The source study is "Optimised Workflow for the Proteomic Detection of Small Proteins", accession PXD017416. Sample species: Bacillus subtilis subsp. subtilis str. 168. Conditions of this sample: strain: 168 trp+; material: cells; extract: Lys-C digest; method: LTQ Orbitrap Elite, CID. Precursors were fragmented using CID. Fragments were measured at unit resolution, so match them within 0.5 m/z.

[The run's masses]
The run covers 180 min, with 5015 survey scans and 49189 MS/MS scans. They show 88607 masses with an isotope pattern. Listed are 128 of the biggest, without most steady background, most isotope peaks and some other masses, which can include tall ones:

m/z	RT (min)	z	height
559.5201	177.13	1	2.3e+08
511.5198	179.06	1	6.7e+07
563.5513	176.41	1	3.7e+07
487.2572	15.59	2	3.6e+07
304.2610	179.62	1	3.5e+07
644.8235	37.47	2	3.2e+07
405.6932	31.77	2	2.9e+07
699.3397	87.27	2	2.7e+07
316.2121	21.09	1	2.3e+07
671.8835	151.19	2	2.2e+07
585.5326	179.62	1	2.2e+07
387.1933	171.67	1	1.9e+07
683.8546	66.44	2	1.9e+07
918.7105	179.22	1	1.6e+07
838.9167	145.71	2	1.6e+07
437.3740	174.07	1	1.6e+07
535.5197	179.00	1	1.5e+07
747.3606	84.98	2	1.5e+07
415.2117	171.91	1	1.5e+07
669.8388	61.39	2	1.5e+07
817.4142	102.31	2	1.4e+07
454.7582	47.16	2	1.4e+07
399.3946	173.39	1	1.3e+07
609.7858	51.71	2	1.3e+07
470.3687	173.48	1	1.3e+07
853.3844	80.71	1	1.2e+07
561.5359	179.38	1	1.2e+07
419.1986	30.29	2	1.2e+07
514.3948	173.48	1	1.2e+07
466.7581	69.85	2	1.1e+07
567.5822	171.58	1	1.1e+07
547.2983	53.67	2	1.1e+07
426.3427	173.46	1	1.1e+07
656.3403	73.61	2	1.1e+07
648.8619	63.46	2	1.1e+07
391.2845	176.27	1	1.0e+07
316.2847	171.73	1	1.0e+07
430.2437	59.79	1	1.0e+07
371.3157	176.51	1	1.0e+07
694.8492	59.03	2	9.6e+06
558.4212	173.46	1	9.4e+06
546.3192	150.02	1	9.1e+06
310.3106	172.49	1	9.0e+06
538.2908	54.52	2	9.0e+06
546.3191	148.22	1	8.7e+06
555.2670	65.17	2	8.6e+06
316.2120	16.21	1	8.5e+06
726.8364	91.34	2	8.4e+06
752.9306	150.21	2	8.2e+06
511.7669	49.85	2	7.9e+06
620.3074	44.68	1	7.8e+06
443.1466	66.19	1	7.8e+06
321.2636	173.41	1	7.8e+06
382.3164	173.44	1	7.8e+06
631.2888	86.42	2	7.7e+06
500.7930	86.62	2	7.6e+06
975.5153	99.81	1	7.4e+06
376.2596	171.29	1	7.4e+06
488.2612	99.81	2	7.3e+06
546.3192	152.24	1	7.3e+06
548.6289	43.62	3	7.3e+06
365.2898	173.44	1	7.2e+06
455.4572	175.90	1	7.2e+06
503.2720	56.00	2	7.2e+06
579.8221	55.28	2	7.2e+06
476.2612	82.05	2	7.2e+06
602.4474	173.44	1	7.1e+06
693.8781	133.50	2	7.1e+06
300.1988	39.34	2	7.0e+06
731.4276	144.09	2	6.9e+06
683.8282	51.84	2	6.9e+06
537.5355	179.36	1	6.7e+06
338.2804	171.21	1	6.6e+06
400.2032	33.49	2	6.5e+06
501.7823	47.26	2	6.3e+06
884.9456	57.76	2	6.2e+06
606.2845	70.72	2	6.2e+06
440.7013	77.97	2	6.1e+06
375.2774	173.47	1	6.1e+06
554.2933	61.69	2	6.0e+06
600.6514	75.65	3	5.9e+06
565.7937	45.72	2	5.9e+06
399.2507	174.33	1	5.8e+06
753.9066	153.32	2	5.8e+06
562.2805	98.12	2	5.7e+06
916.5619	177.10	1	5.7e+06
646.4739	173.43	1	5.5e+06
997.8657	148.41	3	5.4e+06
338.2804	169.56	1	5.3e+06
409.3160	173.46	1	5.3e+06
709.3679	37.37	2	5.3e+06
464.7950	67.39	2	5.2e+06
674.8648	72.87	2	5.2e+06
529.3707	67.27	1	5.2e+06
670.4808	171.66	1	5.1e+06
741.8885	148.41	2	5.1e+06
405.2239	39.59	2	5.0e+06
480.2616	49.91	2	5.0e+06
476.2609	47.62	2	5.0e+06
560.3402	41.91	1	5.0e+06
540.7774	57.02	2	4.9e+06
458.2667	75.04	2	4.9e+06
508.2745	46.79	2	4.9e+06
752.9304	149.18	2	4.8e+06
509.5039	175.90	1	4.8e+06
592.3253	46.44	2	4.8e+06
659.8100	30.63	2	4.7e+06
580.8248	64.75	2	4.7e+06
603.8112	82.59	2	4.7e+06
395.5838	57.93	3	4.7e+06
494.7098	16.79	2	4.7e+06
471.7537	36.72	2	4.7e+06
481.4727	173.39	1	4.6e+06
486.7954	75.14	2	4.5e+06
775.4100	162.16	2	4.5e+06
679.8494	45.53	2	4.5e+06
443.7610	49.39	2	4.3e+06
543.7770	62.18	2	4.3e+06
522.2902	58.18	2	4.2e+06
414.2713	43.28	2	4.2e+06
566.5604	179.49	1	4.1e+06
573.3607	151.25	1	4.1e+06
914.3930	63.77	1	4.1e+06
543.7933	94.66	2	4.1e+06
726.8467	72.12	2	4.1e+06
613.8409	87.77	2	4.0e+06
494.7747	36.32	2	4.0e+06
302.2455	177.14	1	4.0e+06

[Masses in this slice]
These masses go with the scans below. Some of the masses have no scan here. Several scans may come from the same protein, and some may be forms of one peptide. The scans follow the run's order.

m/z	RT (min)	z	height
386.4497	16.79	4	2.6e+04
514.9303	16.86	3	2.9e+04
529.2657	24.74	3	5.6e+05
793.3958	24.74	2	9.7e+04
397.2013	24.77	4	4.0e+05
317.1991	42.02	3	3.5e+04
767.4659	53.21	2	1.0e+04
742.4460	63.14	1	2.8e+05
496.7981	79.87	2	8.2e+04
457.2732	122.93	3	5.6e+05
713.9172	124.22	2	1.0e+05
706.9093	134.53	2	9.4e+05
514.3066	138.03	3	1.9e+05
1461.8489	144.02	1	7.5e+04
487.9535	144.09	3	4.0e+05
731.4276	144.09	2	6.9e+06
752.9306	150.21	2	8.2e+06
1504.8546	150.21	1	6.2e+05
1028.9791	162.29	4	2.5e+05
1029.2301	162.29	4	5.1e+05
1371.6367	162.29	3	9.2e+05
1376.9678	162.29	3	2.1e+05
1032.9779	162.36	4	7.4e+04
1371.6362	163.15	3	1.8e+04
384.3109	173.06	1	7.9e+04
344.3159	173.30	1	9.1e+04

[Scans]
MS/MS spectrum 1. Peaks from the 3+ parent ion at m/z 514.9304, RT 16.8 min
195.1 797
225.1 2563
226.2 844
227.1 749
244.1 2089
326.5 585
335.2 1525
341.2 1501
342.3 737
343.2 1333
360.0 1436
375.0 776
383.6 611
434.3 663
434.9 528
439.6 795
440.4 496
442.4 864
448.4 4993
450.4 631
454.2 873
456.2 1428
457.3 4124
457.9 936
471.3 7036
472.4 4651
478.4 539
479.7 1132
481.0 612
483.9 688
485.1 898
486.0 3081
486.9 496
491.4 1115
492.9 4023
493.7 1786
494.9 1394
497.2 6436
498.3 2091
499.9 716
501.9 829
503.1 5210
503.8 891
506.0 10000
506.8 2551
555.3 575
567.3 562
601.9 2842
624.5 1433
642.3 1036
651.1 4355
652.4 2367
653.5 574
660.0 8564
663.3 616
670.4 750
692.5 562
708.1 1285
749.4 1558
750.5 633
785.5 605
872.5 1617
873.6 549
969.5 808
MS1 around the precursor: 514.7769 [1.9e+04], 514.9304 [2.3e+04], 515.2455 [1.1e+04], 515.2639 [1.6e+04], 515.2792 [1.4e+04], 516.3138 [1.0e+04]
Fragment matches: 225.1 b2 | 341.2 y3 or b7++ | 456.2 y4 | 486.0 y14+++ or b10-H2O++ | 501.9 y10-H2O++ | 555.3 y5 | 567.3 y11++ | 601.9 b12++ | 624.5 y12++ | 660.0 y13++ | 663.3 b7-H2O | 670.4 b13++ | 692.5 y6 | 749.4 y7 | 750.5 y7 iso1
Peptide call: SHANIGTIGHVDHGK
Estimated probability: 99%
Protein: Elongation factor Tu (tuf, P33166)

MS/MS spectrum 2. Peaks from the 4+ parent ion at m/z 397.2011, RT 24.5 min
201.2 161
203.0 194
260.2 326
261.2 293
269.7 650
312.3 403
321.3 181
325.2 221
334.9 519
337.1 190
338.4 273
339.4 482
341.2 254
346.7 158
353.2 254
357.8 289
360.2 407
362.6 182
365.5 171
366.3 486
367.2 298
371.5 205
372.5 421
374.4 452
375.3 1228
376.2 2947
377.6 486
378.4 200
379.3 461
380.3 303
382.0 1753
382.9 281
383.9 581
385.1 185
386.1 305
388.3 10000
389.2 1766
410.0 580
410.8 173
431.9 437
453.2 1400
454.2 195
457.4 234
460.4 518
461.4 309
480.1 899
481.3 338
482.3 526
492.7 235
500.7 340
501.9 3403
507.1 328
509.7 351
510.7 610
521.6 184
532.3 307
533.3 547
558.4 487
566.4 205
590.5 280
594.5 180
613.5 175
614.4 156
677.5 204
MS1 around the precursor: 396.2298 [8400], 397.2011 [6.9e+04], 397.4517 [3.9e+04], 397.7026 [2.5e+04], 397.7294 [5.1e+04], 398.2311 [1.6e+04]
Fragment matches: none made
Peptide call: no peptide assigned

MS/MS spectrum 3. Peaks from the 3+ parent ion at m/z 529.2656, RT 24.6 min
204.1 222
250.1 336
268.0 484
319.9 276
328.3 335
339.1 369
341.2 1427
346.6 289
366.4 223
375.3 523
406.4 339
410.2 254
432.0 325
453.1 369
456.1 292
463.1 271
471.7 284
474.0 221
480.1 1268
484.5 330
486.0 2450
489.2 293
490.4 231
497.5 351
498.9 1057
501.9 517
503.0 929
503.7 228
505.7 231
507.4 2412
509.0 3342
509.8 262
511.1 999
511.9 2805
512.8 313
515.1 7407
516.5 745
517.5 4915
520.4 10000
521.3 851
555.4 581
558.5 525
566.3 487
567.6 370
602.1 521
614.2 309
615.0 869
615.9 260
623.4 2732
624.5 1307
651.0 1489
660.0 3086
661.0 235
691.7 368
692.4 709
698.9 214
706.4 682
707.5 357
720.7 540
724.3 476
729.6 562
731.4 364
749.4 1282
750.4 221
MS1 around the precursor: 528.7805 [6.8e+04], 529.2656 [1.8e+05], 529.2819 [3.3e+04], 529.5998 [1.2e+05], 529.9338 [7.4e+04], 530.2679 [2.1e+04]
Relative to scan 1, the neutral mass is about 43.01 Da heavier. The peaks in common include that scan's y5, y6, y7 and y13++. Moved by the same mass: scan 1's b2 to 268.0.
Fragment matches: 204.1 y2 | 250.1 b2-H2O | 268.0 b2 | 339.1 b3 | 341.2 y3 | 375.3 y7++ | 486.0 y14+++ | 507.4 b10-H2O++ | 511.1 y10++ | 555.4 y5 | 566.3 b5 | 623.4 b12++ or b6 | 651.0 y13-H2O++ | 660.0 y13++ | 692.4 y6 | 724.3 b7 | 749.4 y7 | 750.4 y7 iso1
Peptide call: (+43.01)-SHANIGTIGHVDHGK
Estimated probability: 85%
Protein: Elongation factor Tu (tuf, P33166)

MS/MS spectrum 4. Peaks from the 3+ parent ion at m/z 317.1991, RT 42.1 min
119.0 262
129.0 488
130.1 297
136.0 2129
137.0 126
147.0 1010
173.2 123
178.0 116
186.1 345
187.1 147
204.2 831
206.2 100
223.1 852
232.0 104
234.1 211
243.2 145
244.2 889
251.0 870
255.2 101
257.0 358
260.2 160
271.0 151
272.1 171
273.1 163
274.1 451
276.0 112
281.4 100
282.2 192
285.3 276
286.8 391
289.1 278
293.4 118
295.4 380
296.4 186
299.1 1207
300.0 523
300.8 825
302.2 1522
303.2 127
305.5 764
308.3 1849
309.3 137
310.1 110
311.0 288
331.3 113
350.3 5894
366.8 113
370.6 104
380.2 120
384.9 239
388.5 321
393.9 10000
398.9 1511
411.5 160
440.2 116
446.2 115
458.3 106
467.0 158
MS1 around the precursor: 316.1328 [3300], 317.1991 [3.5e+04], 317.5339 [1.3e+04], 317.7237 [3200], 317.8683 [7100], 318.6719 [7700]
Fragment matches: 129.0 y1-H2O | 136.0 immonium Y | 147.0 y1 | 223.1 a2 or b4-H2O++ | 244.2 y4++ | 251.0 b2 | 300.8 y5++ | 350.3 y6++ | 393.9 y7++
Peptide call: YSVLRALK
Estimated probability: 98%
Protein: GTPase Der (der, P50743)

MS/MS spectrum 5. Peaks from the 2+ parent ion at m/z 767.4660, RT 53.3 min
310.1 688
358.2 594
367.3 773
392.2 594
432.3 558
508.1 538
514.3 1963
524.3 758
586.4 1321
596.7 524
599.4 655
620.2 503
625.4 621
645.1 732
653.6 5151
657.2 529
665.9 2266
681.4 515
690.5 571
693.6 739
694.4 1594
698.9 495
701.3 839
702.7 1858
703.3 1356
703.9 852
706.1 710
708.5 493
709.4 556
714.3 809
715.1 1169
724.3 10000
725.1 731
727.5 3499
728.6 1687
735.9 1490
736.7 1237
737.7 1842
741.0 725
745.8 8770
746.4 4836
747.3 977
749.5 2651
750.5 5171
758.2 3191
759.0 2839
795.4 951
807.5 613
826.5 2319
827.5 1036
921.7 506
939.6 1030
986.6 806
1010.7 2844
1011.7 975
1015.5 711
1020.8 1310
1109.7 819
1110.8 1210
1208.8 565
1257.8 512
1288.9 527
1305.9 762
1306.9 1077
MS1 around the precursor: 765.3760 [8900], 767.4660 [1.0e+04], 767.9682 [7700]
Fragment matches: 514.3 y5 | 524.3 b5 | 653.6 y13++ | 690.5 b7-H2O | 708.5 b7 | 727.5 y7 | 728.6 y7 iso1 | 758.2 p-H2O++ | 807.5 b8 | 826.5 y8 | 827.5 y8 iso1 | 921.7 y9-H2O | 939.6 y9 | 1010.7 y10 | 1011.7 y10 iso1 | 1020.8 b10 | 1109.7 y11 | 1208.8 y12 | 1288.9 y13-NH3 | 1305.9 y13
Peptide call: (+43.01)-GKPVVAIVGRPNVGK
Estimated probability: 80%
Protein: GTPase Der (der, P50743), if the peptide is right

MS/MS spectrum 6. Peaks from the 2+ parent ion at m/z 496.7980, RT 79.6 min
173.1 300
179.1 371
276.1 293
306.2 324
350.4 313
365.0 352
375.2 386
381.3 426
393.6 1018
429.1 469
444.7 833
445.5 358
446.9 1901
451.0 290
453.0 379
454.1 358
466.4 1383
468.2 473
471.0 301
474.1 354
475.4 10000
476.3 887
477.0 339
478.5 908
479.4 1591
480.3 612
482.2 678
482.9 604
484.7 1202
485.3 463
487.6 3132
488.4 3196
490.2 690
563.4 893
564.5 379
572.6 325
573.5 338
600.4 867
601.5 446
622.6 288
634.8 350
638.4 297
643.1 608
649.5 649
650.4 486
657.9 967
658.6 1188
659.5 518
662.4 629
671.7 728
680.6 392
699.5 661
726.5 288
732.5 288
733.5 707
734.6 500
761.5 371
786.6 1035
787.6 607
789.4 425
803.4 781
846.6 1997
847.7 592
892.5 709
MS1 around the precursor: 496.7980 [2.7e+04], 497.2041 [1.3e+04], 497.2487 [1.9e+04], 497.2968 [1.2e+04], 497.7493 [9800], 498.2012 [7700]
Fragment matches: 179.1 a1 | 375.2 b3-H2O | 600.4 y5 | 601.5 y5 iso1 | 662.4 b5 | 699.5 y6 | 733.5 b6 | 786.6 y7 | 787.6 y7 iso1 | 846.6 b7 | 847.7 b7 iso1
Peptide call: (+43.01)-YSVLRALK
Estimated probability: 85%
Protein: GTPase Der (der, P50743)

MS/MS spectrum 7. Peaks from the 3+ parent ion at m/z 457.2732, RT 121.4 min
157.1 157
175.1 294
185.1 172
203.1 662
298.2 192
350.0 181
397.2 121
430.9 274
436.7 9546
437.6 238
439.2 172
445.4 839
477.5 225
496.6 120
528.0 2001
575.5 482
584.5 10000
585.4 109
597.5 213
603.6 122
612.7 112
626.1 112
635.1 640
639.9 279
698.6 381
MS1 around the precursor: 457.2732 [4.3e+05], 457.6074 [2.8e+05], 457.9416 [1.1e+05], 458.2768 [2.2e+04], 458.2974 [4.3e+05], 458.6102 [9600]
Fragment matches: 175.1 a2 | 203.1 b2 | 477.5 y9++ | 528.0 y10++ | 575.5 y11-H2O++ | 584.5 y11++ | 597.5 y5 | 635.1 y12++ | 698.6 y6
Peptide call: TTLTAAITTVLHK
Estimated probability: 99%
Protein: Elongation factor Tu (tuf, P33166)

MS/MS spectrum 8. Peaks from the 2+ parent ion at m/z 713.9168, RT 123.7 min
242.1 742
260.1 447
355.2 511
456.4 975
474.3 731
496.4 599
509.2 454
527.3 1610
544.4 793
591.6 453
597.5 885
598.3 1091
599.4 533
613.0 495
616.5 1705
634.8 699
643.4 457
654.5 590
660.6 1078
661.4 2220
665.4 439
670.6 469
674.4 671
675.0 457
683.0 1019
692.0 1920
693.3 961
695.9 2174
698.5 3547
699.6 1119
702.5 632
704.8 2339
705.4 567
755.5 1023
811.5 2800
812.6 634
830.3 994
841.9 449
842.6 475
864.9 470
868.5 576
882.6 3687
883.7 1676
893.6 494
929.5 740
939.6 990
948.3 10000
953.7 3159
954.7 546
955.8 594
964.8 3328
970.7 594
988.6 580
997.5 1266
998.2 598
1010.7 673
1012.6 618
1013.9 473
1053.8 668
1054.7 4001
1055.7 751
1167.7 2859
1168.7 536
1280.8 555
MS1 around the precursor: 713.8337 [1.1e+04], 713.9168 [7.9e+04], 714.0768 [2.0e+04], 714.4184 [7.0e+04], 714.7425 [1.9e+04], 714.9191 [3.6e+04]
Compared with scan 7, the neutral mass is about 57.02 Da heavier. Recurring here: scan 7's y5 and y6. Moved by the same mass: that scan's b2 to 260.1.
Fragment matches: 242.1 b2-H2O | 260.1 b2 | 355.2 b3-H2O | 456.4 b4-H2O | 474.3 b4 | 496.4 y4 | 527.3 b5-H2O | 597.5 y5 | 598.3 b6-H2O | 616.5 b6 | 698.5 y6 | 699.6 y6 iso1 | 704.8 p-H2O++ | 811.5 y7 | 882.6 y8 | 883.7 y8 iso1 | 953.7 y9 | 954.7 y9 iso1 | 1012.6 b10-H2O | 1054.7 y10 | 1055.7 y10 iso1 | 1167.7 y11 | 1168.7 y11 iso1 | 1280.8 b12
Peptide call: (+57.02)-TTLTAAITTVLHK
Estimated probability: 70%
Protein: Elongation factor Tu (tuf, P33166), if the peptide is right

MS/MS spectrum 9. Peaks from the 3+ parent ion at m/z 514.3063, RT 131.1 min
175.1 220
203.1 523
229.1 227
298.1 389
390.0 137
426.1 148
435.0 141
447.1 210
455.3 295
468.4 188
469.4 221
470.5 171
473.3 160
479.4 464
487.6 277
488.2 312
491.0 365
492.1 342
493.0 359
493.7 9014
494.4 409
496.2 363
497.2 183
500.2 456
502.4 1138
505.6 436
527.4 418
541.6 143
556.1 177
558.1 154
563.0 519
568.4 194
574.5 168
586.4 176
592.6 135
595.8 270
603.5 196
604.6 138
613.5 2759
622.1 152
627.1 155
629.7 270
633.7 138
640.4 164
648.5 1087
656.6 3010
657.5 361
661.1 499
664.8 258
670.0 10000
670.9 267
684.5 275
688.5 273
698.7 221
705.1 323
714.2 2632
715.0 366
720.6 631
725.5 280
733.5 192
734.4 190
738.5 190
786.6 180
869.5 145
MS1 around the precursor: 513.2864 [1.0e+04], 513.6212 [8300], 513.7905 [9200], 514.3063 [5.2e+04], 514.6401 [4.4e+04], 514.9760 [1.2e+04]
Against scan 7, the neutral mass is about 171.10 Da heavier. The peaks in common include scan 7's b2. Shifted by that mass, divided by the ion's charge: that scan's y9++ to 563.0 (y10++ here), y10++ to 613.5 (y11++ here), y11++ to 670.0 (y12++ here), y12++ to 720.6 (y13++ here).
Fragment matches: 175.1 a2 | 203.1 b2 | 298.1 b3-H2O | 455.3 y3 | 488.2 b5 | 527.4 y9++ | 563.0 y10++ | 613.5 y11++ | 670.0 y12++ | 720.6 y13++
Peptide call: TTLTAAITTVLHK(+43.01)K
Estimated probability: 75%
Other possibilities: TTLTAAITTVLHKK(+43.01) [10%]
These differ only in where the modification sits.
Protein: Elongation factor Tu (tuf, P33166)

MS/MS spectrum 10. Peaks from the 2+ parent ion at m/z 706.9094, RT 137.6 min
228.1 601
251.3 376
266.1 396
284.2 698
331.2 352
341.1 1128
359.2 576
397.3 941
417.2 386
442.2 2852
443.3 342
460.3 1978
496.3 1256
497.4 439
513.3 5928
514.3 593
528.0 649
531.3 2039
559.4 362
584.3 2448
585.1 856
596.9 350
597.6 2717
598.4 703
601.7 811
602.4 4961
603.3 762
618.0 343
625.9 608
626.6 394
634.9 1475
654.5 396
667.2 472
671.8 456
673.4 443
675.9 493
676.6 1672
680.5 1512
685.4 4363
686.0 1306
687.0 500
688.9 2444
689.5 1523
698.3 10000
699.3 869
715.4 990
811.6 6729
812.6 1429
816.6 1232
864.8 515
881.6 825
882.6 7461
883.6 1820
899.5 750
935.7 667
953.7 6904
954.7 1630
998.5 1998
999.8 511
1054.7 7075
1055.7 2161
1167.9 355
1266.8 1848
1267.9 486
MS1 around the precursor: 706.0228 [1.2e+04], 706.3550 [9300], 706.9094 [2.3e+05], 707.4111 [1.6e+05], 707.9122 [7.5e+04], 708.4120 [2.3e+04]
Against scan 7, this peptide measures about 43.01 Da heavier. The peaks in common include that scan's y5, y10++ and y12++.
Fragment matches: 228.1 b2-H2O | 266.1 y2-H2O | 284.2 y2 | 331.2 a3 | 341.1 b3-H2O | 359.2 b3 | 397.3 y3 | 442.2 b4-H2O | 460.3 b4 | 496.3 y4 | 497.4 y4 iso1 | 513.3 b5-H2O | 528.0 y10++ | 531.3 b5 | 584.3 b6-H2O | 597.6 y5 | 598.4 y5 iso1 | 602.4 b6 | 603.3 b6 iso1 | 625.9 y12-H2O++ | 634.9 y12++ | 680.5 y6-H2O | 715.4 b7 | 811.6 y7 | 812.6 y7 iso1 | 816.6 b8 | 882.6 y8 | 883.6 y8 iso1 | 899.5 b9-H2O | 935.7 y9-H2O | 953.7 y9 | 954.7 y9 iso1 | 998.5 b10-H2O | 1054.7 y10 | 1055.7 y10 iso1 | 1266.8 b12 | 1267.9 b12 iso1
Peptide call: (+43.01)-TTLTAAITTVLHK
Estimated probability: 90%
Protein: Elongation factor Tu (tuf, P33166)

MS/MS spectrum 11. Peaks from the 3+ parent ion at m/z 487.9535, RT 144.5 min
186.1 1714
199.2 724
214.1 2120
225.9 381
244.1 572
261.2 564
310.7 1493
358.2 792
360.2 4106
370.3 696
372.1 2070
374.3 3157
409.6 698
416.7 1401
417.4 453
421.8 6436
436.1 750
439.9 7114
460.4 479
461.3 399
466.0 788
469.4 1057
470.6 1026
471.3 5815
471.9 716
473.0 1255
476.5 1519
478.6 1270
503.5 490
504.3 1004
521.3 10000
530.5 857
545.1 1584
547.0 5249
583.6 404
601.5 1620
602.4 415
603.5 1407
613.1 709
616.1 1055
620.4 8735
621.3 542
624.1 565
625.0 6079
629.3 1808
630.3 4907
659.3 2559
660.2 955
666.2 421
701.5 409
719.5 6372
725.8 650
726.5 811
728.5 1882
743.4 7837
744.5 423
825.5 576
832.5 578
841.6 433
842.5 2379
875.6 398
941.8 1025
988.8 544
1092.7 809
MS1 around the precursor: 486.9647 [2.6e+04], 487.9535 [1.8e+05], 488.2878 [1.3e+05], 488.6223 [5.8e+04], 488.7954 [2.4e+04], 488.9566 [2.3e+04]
Fragment matches: 186.1 a2 | 214.1 b2 | 244.1 y2-NH3 | 261.2 y2 | 310.7 y5++ | 360.2 y6++ | 370.3 b4 | 372.1 b7++ | 374.3 y3 | 416.7 y7++ | 421.8 b8++ | 471.3 b9++ | 504.3 y4-NH3 | 521.3 y4 | 545.1 b10++ | 547.0 y9++ | 601.5 b11++ | 620.4 y5 | 621.3 y5 iso1 | 625.0 y11++ | 630.3 b6 | 719.5 y6 | 743.4 b7 | 744.5 b7 iso1 | 832.5 y7 | 842.5 b8 | 1092.7 y9
Peptide call: NVGVPYIVVFLNK
Estimated probability: 99%
Protein: Elongation factor Tu (tuf, P33166)

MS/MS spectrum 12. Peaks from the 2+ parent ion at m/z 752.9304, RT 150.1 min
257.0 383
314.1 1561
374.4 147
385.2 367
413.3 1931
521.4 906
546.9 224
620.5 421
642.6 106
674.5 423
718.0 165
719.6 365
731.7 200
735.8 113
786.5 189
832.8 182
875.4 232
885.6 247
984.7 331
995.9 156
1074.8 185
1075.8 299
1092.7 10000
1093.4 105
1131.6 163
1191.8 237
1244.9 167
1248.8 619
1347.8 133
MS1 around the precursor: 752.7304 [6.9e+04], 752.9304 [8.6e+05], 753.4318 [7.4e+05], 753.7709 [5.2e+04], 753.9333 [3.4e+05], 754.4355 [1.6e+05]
Compared with scan 11, the neutral mass is about 43.01 Da heavier. Shared peaks include scan 11's y3, y4, y5, y6, y9 and y9++. Moved by the same mass: that scan's b4 to 413.3, b7 to 786.5, b8 to 885.6.
Fragment matches: 314.1 b3 | 374.4 y3 | 385.2 a4 | 413.3 b4 | 521.4 y4 | 546.9 y9++ | 620.5 y5 | 674.5 y12++ | 719.6 y6 | 786.5 b7 | 885.6 b8 | 984.7 b9 | 1075.8 y9-NH3 | 1092.7 y9 | 1191.8 y10 | 1244.9 b11 | 1248.8 y11
Peptide call: (+43.01)-NVGVPYIVVFLNK
Estimated probability: 90%
Protein: Elongation factor Tu (tuf, P33166)

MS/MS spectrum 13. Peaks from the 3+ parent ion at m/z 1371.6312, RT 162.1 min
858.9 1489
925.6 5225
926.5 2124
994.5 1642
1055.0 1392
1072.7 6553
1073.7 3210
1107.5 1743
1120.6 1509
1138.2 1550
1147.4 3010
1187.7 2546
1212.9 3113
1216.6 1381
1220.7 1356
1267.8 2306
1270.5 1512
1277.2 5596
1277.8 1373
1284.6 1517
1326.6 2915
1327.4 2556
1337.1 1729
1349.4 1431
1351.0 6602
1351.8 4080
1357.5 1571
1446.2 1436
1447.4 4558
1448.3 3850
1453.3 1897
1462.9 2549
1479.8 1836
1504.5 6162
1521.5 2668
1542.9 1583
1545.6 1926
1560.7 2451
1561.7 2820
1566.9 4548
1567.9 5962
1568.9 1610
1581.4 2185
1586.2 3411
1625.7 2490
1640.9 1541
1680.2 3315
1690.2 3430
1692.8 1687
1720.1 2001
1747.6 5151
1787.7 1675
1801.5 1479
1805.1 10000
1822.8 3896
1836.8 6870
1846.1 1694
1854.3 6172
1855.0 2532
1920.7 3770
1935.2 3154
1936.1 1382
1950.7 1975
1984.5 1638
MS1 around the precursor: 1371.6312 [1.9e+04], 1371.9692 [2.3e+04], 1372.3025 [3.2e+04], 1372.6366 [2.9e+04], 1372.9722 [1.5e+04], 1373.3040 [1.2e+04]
Fragment matches: 925.6 y9 | 926.5 y9 iso1 | 994.5 b8 | 1072.7 y10 | 1073.7 y10 iso1 | 1107.5 b9 | 1187.7 y11 | 1220.7 b10 | 1267.8 y22-H2O++ | 1326.6 y23++ | 1351.0 y12 | 1351.8 y12 iso1 | 1447.4 y25++ | 1462.9 b12 or y13-NH3 | 1479.8 y13 | 1521.5 b25++ | 1560.7 y27++ | 1561.7 b13 | 1566.9 y14 | 1680.2 y15 | 1836.8 b31++ | 1854.3 y32++
Peptide call: C(+57.02)DMVDDEELLELVEMEVRDLLSEYDFPGDDVPVVK
Estimated probability: 90%
Protein: Elongation factor Tu (tuf, P33166)

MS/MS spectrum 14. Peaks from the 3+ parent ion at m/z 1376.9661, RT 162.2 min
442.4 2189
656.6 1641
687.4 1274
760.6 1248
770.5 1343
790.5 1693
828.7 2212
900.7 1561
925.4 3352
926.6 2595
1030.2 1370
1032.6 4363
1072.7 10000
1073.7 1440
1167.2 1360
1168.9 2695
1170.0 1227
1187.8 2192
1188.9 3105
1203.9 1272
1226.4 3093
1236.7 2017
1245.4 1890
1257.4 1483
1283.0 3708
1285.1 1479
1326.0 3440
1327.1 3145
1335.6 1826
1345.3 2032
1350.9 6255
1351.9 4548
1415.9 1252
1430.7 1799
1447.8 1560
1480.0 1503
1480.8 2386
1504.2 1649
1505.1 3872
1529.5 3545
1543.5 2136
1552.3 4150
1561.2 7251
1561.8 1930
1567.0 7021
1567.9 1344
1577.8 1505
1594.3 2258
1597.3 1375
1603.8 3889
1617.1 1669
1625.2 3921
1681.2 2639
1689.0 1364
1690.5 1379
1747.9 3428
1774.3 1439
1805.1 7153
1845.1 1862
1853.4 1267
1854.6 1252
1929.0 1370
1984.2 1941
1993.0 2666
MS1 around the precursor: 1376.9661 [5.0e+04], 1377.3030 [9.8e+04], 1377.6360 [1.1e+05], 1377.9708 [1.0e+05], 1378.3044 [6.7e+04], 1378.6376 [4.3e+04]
Against scan 13, this peptide measures about 16.00 Da heavier. Shared peaks include that scan's y9, y10, y11, y12, y13 and y14. Moved by the same mass, divided by the ion's charge: that scan's b10 to 1236.7, b13 to 1577.8, b25++ to 1529.5.
Fragment matches: 442.4 y4 | 656.6 y6 | 828.7 y8 | 925.4 y9 | 1032.6 y18++ | 1072.7 y10 | 1073.7 y10 iso1 | 1187.8 y11 | 1236.7 b10 | 1326.0 b22++ | 1350.9 y12 | 1351.9 y12 iso1 | 1480.0 y13 | 1504.2 y26++ | 1529.5 b25++ | 1567.0 y14 | 1567.9 y14 iso1 | 1577.8 b13 | 1625.2 y28++
Peptide call: C(+57.02)DM(+15.99)VDDEELLELVEMEVRDLLSEYDFPGDDVPVVK
Estimated probability: 90%
Other possibilities: C(+57.02)DMVDDEELLELVEM(+15.99)EVRDLLSEYDFPGDDVPVVK [10%]
These differ only in where the modification sits.
Protein: Elongation factor Tu (tuf, P33166)

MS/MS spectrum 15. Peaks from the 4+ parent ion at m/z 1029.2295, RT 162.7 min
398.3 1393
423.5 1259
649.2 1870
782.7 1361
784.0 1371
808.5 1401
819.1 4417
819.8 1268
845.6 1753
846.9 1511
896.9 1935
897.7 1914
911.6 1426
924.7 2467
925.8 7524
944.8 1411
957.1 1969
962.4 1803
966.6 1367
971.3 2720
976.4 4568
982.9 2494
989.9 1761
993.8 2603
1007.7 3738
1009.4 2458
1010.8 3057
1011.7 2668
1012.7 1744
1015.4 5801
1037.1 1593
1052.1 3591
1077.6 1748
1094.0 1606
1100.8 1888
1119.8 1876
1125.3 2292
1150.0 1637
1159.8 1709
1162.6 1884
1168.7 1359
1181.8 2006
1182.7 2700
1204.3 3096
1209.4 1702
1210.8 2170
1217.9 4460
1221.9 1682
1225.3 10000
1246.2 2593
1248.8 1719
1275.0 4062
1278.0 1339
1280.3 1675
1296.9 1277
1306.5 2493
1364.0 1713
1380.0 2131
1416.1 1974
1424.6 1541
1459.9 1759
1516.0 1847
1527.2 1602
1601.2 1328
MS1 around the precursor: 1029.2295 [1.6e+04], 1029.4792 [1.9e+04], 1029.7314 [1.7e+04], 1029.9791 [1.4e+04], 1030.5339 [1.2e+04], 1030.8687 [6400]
Fragment matches: 784.0 y14++ | 896.9 y16++ | 925.8 y9 | 1217.9 b20++
Peptide call: C(+57.02)DMVDDEELLELVEMEVRDLLSEYDFPGDDVPVVK picked at isotope +1
Estimated probability: 35%
Protein: Elongation factor Tu (tuf, P33166), if the peptide is right

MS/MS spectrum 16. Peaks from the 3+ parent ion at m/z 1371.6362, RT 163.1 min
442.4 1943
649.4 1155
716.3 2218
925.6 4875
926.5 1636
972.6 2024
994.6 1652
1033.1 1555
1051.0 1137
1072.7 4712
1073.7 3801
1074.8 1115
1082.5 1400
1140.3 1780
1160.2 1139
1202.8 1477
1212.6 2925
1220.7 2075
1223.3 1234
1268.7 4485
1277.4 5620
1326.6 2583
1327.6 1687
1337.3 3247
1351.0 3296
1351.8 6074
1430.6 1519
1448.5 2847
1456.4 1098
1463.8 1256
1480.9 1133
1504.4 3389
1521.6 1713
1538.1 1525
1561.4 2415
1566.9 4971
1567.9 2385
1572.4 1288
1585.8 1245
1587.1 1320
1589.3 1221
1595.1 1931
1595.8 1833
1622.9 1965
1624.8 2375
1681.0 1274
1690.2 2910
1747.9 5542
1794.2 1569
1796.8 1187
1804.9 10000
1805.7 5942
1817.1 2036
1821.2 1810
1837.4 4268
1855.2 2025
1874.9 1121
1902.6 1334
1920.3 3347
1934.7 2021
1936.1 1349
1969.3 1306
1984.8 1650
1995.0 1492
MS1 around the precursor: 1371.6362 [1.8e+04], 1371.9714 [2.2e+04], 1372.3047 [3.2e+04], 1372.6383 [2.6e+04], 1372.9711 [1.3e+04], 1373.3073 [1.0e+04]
The same precursor as scan 13. Recurring here: scan 13's b8, b10, b25++, y9, y10, y12, y14 and y23++.
Fragment matches: 442.4 y4 | 925.6 y9 | 926.5 y9 iso1 | 994.6 b8 | 1072.7 y10 | 1073.7 y10 iso1 | 1082.5 y19++ | 1220.7 b10 | 1326.6 y23++ | 1351.0 y12 | 1463.8 b24++ | 1521.6 b25++ | 1566.9 y14 | 1567.9 y14 iso1 | 1585.8 b26-H2O++ | 1595.1 b26++ | 1624.8 y28++ | 1804.9 y31++ | 1934.7 b33++
Peptide call: C(+57.02)DMVDDEELLELVEMEVRDLLSEYDFPGDDVPVVK
Estimated probability: 90%
Protein: Elongation factor Tu (tuf, P33166)

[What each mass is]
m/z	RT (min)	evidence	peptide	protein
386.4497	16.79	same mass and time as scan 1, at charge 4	SHANIGTIGHVDHGK	tuf
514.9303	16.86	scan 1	SHANIGTIGHVDHGK	tuf
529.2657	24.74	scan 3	(+43.01)-SHANIGTIGHVDHGK	tuf
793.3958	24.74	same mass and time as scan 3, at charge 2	(+43.01)-SHANIGTIGHVDHGK	tuf
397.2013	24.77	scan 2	not assigned	-
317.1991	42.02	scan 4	YSVLRALK	der
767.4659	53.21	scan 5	(+43.01)-GKPVVAIVGRPNVGK (uncertain)	der, if the peptide is right
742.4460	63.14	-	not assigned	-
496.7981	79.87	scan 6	(+43.01)-YSVLRALK	der
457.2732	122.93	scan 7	TTLTAAITTVLHK	tuf
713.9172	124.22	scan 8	(+57.02)-TTLTAAITTVLHK (uncertain)	tuf, if the peptide is right
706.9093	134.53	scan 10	(+43.01)-TTLTAAITTVLHK	tuf
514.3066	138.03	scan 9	TTLTAAITTVLHK(+43.01)K (site uncertain)	tuf
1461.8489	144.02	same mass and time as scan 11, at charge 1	NVGVPYIVVFLNK	tuf
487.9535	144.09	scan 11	NVGVPYIVVFLNK	tuf
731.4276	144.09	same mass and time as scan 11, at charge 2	NVGVPYIVVFLNK	tuf
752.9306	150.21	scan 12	(+43.01)-NVGVPYIVVFLNK	tuf
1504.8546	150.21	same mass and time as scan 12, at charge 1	(+43.01)-NVGVPYIVVFLNK	tuf
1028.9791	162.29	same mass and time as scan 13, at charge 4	C(+57.02)DMVDDEELLELVEMEVRDLLSEYDFPGDDVPVVK	tuf
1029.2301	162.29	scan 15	C(+57.02)DMVDDEELLELVEMEVRDLLSEYDFPGDDVPVVK picked at isotope +1 (only a guess)	tuf, if the peptide is right
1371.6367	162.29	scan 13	C(+57.02)DMVDDEELLELVEMEVRDLLSEYDFPGDDVPVVK	tuf
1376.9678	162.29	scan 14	C(+57.02)DM(+15.99)VDDEELLELVEMEVRDLLSEYDFPGDDVPVVK (site uncertain)	tuf
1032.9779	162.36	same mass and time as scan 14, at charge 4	C(+57.02)DM(+15.99)VDDEELLELVEMEVRDLLSEYDFPGDDVPVVK (site uncertain)	tuf
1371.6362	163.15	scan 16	C(+57.02)DMVDDEELLELVEMEVRDLLSEYDFPGDDVPVVK	tuf
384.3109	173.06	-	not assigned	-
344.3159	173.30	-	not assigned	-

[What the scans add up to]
- Scans 1, 3, 7, 9, 10, 11, 12, 13, 14 and 16: 5 peptides of Elongation factor Tu (tuf, P33166). These scans cover residues 11-39 and 126-173 of its 396 residues. Scans 8 and 15 may belong here too.